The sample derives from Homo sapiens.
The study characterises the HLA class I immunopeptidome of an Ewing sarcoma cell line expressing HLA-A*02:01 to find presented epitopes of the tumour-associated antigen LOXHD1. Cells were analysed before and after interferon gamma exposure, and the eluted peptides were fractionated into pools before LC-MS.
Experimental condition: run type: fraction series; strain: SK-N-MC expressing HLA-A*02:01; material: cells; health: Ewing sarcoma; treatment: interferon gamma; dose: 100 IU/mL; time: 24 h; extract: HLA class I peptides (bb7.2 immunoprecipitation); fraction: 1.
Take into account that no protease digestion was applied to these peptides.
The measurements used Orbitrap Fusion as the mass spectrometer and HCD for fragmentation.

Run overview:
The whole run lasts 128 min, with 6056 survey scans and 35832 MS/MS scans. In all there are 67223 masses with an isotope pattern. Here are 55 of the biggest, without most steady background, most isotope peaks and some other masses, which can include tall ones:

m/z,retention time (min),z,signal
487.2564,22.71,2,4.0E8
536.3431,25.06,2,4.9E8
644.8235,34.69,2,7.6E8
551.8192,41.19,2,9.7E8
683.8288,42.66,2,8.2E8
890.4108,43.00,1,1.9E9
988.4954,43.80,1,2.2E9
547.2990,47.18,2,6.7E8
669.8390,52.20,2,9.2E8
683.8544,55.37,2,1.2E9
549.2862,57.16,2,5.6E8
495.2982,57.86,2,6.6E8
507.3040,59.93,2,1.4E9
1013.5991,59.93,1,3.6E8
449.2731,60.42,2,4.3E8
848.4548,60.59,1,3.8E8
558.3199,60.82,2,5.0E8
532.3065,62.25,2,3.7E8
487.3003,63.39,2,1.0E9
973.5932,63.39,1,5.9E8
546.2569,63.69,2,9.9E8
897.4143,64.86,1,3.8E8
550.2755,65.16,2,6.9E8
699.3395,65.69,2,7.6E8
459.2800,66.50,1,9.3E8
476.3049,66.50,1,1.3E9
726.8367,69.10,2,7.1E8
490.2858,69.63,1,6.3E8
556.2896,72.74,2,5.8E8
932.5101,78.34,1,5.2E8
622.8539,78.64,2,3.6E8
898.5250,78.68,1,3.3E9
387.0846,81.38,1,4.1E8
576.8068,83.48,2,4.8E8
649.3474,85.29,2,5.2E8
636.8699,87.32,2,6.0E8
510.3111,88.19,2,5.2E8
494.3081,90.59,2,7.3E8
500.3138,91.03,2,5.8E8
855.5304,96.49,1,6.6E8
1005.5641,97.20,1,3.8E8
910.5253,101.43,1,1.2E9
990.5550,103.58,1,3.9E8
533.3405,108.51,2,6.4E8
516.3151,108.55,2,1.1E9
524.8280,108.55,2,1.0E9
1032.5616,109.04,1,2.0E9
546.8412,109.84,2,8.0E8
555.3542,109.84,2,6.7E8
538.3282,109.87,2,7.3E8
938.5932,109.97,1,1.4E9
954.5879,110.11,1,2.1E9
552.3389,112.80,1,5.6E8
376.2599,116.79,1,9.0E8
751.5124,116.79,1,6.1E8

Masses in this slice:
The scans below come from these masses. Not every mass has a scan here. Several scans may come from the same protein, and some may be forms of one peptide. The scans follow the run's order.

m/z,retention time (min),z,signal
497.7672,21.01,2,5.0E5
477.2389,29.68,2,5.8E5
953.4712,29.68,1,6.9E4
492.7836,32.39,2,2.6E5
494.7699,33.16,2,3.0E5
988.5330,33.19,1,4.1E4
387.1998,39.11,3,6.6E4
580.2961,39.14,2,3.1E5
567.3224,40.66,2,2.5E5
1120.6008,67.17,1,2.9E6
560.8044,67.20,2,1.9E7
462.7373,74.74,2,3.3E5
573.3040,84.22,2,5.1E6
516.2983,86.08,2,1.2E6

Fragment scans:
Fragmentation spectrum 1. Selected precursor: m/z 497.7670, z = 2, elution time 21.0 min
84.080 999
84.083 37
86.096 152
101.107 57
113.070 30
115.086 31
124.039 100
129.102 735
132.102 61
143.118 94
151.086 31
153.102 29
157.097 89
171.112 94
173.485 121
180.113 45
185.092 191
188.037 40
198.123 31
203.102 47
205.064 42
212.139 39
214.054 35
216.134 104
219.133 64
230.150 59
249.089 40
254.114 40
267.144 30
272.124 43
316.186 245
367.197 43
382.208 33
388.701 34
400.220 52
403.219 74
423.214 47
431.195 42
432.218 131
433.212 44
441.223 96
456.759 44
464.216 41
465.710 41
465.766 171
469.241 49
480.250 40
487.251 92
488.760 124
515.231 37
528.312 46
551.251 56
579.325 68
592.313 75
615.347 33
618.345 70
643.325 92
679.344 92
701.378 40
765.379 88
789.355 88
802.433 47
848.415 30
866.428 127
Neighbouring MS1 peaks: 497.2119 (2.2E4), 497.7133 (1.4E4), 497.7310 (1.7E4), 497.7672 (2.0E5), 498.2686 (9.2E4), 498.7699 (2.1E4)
Call: KTM(ox)SKSPSL (99%)
From: CAP-Gly domain-containing linker protein 4 (CLIP4, Q8N3C7)
What each peak is:
84.080: immonium K-NH3
86.096: immonium L/I
101.107: a(1)
132.102: y(1)
212.139: b(2)-H2O
219.133: y(2)
230.150: b(2)
254.114: SPS-H2O internal
272.124: SPS internal
316.186: y(3)
388.701: b(7)^2
400.220: b(4)-CH4SO
403.219: y(4)
423.214: b(8)-H2O^2
432.218: b(8)^2
464.216: b(4)
465.766: prec-CH4SO^2
488.760: prec-H2O^2
528.312: b(5)-CH4SO
592.313: b(5)
615.347: b(6)-CH4SO
618.345: y(6)
679.344: b(6)
701.378: y(7)-CH4SO
765.379: y(7)
802.433: y(8)-CH4SO
848.415: y(8)-H2O
866.428: y(8)

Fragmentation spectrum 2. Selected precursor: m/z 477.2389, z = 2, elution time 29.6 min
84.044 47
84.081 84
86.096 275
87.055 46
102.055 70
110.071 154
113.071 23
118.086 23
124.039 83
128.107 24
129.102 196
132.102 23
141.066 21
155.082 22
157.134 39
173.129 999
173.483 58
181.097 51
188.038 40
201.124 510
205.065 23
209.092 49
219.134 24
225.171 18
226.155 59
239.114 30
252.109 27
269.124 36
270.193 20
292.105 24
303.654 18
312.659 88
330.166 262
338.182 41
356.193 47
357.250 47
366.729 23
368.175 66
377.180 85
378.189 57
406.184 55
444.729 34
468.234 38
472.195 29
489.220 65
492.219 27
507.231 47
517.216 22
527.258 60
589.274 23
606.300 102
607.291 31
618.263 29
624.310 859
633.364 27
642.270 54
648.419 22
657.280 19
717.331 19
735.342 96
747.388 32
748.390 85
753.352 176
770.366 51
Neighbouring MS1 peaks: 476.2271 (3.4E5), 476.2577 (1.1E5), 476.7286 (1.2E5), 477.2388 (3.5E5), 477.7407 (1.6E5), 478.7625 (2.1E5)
Call: SLEPGNHTV (99%)
From: Oncostatin-M-specific receptor subunit beta (OSMR, Q99650)
What each peak is:
84.044: immonium E-H2O
86.096: immonium L/I
87.055: immonium N
102.055: immonium E
110.071: immonium H
118.086: y(1)
155.082: PG internal
173.129: a(2)
201.124: b(2)
219.134: y(2)
239.114: HT internal
252.109: NH internal
269.124: PGN internal
303.654: y(6)-H2O^2
312.659: y(6)^2
330.166: b(3)
338.182: y(3)-H2O
356.193: y(3)
368.175: b(7)^2
377.180: y(7)^2
406.184: PGNH internal
468.234: prec-H2O^2
507.231: PGNHT internal
527.258: y(5)
606.300: y(6)-H2O
624.310: y(6)
717.331: b(7)-H2O
735.342: b(7)
753.352: y(7)

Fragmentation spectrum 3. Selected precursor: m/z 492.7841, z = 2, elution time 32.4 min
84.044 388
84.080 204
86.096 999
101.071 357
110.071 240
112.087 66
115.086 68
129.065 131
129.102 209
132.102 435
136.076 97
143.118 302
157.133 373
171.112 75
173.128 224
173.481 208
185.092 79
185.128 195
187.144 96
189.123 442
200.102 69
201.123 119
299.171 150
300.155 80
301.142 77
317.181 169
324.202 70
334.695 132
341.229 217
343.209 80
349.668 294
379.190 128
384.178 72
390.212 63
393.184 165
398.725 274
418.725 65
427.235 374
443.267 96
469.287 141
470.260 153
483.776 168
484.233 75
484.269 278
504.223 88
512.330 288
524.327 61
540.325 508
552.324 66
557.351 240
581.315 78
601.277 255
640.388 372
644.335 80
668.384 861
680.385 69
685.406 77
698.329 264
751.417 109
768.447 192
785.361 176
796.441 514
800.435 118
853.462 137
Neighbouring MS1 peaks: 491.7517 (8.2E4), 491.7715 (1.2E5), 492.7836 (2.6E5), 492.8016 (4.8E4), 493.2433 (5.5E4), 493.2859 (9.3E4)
Call: ALRAGAQQGL (99%)
From: Secreted and transmembrane protein 1 (SECTM1, Q8WVN6)
What each peak is:
84.044: immonium Q-NH3
86.096: immonium L/I
101.071: immonium Q
112.087: immonium R-NH3
129.065: AG internal
132.102: y(1)
157.133: a(2)
171.112: y(2)-H2O
185.128: b(2)
189.123: y(2)
200.102: AQ internal
299.171: y(3)-H2O
300.155: y(3)-NH3
317.181: y(3)
324.202: b(3)-NH3
334.695: b(7)^2
341.229: b(3)
390.212: b(8)-NH3^2
398.725: b(8)^2
418.725: b(9)-NH3^2
427.235: b(9)^2
469.287: b(5)
483.776: prec-H2O^2
484.269: prec-NH3^2
512.330: a(6)
540.325: b(6)
640.388: a(7)
644.335: y(7)
668.384: b(7)
768.447: a(8)
796.441: b(8)
800.435: y(8)
853.462: b(9)

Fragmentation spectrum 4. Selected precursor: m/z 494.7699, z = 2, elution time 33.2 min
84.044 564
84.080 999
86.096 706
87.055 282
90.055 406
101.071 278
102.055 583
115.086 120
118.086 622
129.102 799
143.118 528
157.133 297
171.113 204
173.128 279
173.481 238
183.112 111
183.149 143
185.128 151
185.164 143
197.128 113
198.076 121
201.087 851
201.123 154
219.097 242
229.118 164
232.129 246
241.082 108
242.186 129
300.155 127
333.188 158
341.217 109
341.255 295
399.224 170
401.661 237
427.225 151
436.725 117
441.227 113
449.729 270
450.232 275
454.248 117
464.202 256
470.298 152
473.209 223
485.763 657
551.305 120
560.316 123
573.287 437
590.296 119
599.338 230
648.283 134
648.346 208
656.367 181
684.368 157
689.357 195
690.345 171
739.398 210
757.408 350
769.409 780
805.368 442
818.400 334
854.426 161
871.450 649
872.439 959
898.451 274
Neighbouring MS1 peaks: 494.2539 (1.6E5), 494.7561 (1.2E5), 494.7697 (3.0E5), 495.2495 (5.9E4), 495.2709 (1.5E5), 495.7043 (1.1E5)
Call: KLVEEGTNV (99%)
From: Oncostatin-M-specific receptor subunit beta (OSMR, Q99650)
What each peak is:
84.044: immonium E-H2O
84.080: immonium K-NH3
86.096: immonium L/I
87.055: immonium N
102.055: immonium E
118.086: y(1)
232.129: y(2)
242.186: b(2)
341.255: b(3)
427.225: b(8)-H2O^2
470.298: b(4)
485.763: prec-H2O^2
599.338: b(5)
648.283: y(6)
656.367: b(6)
739.398: b(7)-H2O
757.408: b(7)
854.426: b(8)-NH3
871.450: b(8)

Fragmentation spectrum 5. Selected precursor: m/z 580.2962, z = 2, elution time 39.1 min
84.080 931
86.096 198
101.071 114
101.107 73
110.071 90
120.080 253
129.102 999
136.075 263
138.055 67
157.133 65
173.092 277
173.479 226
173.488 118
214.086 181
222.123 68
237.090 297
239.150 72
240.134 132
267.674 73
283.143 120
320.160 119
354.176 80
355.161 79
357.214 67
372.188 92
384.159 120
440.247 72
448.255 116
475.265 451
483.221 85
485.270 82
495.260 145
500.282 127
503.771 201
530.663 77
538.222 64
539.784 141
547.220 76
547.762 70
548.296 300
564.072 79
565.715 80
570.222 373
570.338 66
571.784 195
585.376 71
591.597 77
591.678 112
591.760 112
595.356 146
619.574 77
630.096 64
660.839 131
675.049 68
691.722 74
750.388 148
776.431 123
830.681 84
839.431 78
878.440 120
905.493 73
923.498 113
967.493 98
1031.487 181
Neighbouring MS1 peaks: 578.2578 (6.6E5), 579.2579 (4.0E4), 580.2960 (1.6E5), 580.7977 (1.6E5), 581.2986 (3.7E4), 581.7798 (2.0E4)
Call: KQDKIYFM(ox)A (99%)
From: Endoplasmin (HSP90B1, P14625)
What each peak is:
84.080: immonium K-NH3
86.096: immonium L/I
101.071: immonium Q
101.107: a(1)
120.080: immonium F
136.075: immonium Y
173.092: y(2)-CH4SO
237.090: y(2)
239.150: b(2)-H2O
240.134: b(2)-NH3
320.160: y(3)-CH4SO
354.176: b(3)-H2O
355.161: b(3)-NH3
357.214: DKI internal
372.188: b(3)
384.159: y(3)
483.221: y(4)-CH4SO
485.270: QDKI internal
500.282: b(4)
547.220: y(4)
548.296: prec-CH4SO^2
571.784: prec-NH3^2
595.356: b(5)-H2O
776.431: b(6)
839.431: y(7)-CH4SO
905.493: b(7)-H2O
923.498: b(7)
967.493: y(8)-CH4SO
1031.487: y(8)

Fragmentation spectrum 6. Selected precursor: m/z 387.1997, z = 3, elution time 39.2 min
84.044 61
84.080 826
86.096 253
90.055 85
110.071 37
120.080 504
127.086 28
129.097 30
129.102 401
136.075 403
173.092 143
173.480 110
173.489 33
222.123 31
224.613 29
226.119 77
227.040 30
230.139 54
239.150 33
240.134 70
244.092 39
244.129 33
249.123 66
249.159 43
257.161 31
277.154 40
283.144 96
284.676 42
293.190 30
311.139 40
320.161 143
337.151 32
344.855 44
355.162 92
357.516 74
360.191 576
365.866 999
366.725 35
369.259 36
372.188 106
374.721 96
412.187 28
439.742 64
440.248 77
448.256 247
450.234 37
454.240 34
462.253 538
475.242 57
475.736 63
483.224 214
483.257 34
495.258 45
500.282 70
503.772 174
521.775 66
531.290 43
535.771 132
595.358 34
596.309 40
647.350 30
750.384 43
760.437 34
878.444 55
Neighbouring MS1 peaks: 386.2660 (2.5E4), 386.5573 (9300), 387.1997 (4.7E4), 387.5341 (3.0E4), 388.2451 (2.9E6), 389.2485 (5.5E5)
Call: KQDKIYFM(ox)A (99%)
From: Endoplasmin (HSP90B1, P14625)
What each peak is:
84.044: immonium Q-NH3
84.080: immonium K-NH3
86.096: immonium L/I
90.055: y(1)
120.080: b(2)-H2O^2
136.075: immonium Y
173.092: y(2)-CH4SO
239.150: b(2)-H2O
240.134: b(2)-NH3
257.161: b(2)
320.161: y(3)-CH4SO
355.162: b(3)-NH3
365.866: prec-CH4SO^3
372.188: b(3)
462.253: b(7)^2
483.224: y(4)-CH4SO
483.257: b(4)-NH3
500.282: b(4)
535.771: b(8)^2
595.358: b(5)-H2O
596.309: y(5)-CH4SO

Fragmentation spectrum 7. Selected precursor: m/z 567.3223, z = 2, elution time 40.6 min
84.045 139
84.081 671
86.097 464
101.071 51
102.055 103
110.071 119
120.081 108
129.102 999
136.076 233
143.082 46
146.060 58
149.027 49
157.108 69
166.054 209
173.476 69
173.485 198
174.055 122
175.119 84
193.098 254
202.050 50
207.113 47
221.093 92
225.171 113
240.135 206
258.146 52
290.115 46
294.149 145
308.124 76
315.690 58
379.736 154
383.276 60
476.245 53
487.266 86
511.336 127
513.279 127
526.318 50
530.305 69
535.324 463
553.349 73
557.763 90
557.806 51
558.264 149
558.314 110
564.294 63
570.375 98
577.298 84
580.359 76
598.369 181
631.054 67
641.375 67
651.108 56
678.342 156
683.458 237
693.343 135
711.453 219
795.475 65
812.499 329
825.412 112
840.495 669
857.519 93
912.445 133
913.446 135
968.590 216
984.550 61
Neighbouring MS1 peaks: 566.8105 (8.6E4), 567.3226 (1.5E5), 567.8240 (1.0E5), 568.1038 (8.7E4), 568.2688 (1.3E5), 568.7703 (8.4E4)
Call: RILQSLEKM(ox) (99%)
From: Nuclear pore complex protein Nup153 (NUP153, P49790)
What each peak is:
84.045: immonium E-H2O
84.081: immonium K-NH3
86.097: immonium L/I
101.071: immonium Q
102.055: immonium E
166.054: y(1)
294.149: y(2)
383.276: b(3)
511.336: b(4)
535.324: prec-CH4SO^2
558.314: prec-H2O^2
570.375: a(5)
580.359: b(5)-H2O
598.369: b(5)
683.458: a(6)
711.453: b(6)
812.499: a(7)
840.495: b(7)
968.590: b(8)

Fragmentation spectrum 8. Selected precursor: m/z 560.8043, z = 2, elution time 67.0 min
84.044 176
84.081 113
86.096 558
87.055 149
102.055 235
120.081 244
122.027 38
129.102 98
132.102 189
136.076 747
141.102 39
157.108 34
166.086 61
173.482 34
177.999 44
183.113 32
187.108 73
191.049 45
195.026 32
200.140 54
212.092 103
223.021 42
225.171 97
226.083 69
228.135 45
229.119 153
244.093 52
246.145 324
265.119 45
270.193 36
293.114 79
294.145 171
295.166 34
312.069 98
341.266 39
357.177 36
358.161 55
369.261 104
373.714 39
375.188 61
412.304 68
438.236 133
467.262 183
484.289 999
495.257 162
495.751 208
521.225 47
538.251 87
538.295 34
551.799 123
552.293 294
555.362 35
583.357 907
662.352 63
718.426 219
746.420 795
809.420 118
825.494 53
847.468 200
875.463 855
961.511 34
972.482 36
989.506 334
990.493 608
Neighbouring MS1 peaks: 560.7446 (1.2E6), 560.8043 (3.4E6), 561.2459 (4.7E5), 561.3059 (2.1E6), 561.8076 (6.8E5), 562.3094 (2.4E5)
Call: RIVDVYENL (99%)
From: MAP kinase-activated protein kinase 2 (MAPKAPK2, P49137)
What each peak is:
84.044: immonium E-H2O
86.096: immonium L/I
87.055: immonium N
102.055: immonium E
132.102: y(1)
136.076: immonium Y
226.083: EN-H2O internal
228.135: y(2)-H2O
229.119: y(2)-NH3
244.093: EN internal
246.145: y(2)
265.119: YE-CO internal
270.193: b(2)
293.114: YE internal
341.266: a(3)
357.177: y(3)-H2O
358.161: y(3)-NH3
369.261: b(3)
373.714: b(6)^2
375.188: y(3)
438.236: b(7)^2
467.262: b(4)-NH3
484.289: b(4)
495.257: b(8)^2
521.225: y(4)-NH3
538.251: y(4)
551.799: prec-H2O^2
552.293: prec-NH3^2
555.362: a(5)
583.357: b(5)
718.426: a(6)
746.420: b(6)
847.468: a(7)
875.463: b(7)
961.511: a(8)
972.482: b(8)-NH3
989.506: b(8)

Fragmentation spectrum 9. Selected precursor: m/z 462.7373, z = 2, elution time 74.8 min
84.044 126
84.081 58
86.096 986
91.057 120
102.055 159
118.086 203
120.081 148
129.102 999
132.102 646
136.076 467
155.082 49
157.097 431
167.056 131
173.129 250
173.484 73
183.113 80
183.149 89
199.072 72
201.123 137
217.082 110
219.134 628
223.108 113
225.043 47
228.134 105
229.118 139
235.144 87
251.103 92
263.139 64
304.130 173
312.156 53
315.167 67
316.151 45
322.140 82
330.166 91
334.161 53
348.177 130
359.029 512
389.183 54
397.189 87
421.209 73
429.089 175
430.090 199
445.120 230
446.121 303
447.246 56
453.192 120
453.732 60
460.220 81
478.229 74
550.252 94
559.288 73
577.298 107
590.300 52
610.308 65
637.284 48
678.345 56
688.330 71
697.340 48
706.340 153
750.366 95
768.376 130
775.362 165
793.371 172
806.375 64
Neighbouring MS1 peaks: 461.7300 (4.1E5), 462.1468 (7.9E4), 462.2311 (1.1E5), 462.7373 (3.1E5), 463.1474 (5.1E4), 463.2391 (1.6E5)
Call: GVASYVESI (99%)
From: Ethanolaminephosphotransferase 1 (SELENOI, Q9C0D9)
What each peak is:
84.044: immonium E-H2O
86.096: immonium L/I
102.055: immonium E
129.102: a(2)
132.102: y(1)
136.076: immonium Y
157.097: b(2)
199.072: ES-H2O internal
201.123: y(2)-H2O
217.082: ES internal
219.134: y(2)
223.108: SY-CO internal
228.134: b(3)
229.118: VE internal
235.144: YV-CO internal
251.103: SY internal
263.139: YV internal
304.130: ASY-H2O internal
315.167: b(4)
316.151: VES internal
322.140: ASY internal
330.166: y(3)-H2O
348.177: y(3)
421.209: VASY internal
447.246: y(4)
453.732: prec-H2O^2
460.220: b(5)-H2O
478.229: b(5)
559.288: b(6)-H2O
577.298: b(6)
610.308: y(5)
678.345: a(7)
688.330: b(7)-H2O
697.340: y(6)
706.340: b(7)
750.366: y(7)-H2O
768.376: y(7)
775.362: b(8)-H2O
793.371: b(8)

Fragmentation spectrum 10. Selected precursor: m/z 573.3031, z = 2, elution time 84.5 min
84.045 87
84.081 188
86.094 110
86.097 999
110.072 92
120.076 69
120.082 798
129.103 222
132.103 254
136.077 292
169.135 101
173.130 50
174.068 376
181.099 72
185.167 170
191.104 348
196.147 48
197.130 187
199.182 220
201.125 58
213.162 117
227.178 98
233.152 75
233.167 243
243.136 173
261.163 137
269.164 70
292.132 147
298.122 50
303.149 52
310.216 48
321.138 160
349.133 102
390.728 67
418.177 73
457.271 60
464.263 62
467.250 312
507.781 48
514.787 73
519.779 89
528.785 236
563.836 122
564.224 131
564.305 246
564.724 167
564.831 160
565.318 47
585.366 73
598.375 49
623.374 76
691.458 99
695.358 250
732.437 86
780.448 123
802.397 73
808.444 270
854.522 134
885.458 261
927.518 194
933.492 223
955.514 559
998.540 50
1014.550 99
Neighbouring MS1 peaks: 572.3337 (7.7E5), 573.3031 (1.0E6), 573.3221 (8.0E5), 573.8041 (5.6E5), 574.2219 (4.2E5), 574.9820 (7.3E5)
Call: FLYRDLFTA (99%)
From: Ethanolaminephosphotransferase 1 (SELENOI, Q9C0D9)
What each peak is:
86.097: immonium L/I
120.082: immonium F
136.077: immonium Y
191.104: y(2)
233.167: a(2)
261.163: b(2)
519.779: b(8)-H2O^2
528.785: b(8)^2
564.305: prec-H2O^2
695.358: b(5)
780.448: a(6)
808.444: b(6)
885.458: y(7)
927.518: a(7)
955.514: b(7)
998.540: y(8)

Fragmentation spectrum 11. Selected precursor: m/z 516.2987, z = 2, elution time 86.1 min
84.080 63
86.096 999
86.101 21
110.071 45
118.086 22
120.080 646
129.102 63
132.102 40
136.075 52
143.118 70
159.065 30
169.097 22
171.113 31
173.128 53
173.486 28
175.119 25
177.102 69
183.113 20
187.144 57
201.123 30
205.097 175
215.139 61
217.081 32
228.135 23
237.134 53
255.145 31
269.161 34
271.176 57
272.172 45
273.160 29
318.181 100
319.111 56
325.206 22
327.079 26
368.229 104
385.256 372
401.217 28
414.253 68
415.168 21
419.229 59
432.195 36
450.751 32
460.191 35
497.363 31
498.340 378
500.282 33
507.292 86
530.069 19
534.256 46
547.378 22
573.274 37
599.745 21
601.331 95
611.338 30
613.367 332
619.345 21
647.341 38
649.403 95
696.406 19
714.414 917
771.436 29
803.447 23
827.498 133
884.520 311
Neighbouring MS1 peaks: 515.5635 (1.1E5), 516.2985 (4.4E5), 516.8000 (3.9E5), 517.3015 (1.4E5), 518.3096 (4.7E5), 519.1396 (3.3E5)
Call: FGITDLPRI (99%)
From: EF-hand domain-containing protein 1 (EFHC1, Q5JVL4)
What each peak is:
86.096: immonium L/I
120.080: immonium F
132.102: y(1)
143.118: GI-CO internal
171.113: GI internal
177.102: a(2)
187.144: IT-CO internal
205.097: b(2)
215.139: IT internal
217.081: TD internal
271.176: y(2)-NH3
318.181: b(3)
368.229: y(3)-NH3
385.256: y(3)
401.217: b(4)-H2O
414.253: y(7)^2
419.229: b(4)
450.751: b(8)^2
498.340: y(4)
507.292: prec-H2O^2
534.256: b(5)
613.367: y(5)
619.345: a(6)
647.341: b(6)
696.406: y(6)-H2O
714.414: y(6)
827.498: y(7)
884.520: y(8)

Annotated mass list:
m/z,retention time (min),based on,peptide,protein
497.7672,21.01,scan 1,KTM(ox)SKSPSL,CLIP4
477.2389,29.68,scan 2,SLEPGNHTV,OSMR
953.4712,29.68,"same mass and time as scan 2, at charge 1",SLEPGNHTV,OSMR
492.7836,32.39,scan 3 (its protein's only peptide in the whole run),ALRAGAQQGL,SECTM1 (rests on one peptide)
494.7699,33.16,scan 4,KLVEEGTNV,OSMR
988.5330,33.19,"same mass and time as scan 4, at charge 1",KLVEEGTNV,OSMR
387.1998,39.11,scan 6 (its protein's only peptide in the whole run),KQDKIYFM(ox)A,HSP90B1 (rests on one peptide)
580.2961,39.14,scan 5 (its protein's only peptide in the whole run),KQDKIYFM(ox)A,HSP90B1 (rests on one peptide)
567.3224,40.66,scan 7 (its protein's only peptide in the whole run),RILQSLEKM(ox),NUP153 (rests on one peptide)
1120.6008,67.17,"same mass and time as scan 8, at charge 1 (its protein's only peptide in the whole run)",RIVDVYENL,MAPKAPK2 (rests on one peptide)
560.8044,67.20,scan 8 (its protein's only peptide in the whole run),RIVDVYENL,MAPKAPK2 (rests on one peptide)
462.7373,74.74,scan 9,GVASYVESI,SELENOI
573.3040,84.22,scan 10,FLYRDLFTA,SELENOI
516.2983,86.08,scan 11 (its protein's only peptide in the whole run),FGITDLPRI,EFHC1 (rests on one peptide)

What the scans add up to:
- Scans 2 and 4: 2 peptides of Oncostatin-M-specific receptor subunit beta (OSMR, Q99650). These scans cover residues 156-164 and 441-449 of its 979 residues.
- Scans 9 and 10: 2 peptides of Ethanolaminephosphotransferase 1 (SELENOI, Q9C0D9). These scans cover residues 216-224 and 337-345 of its 397 residues.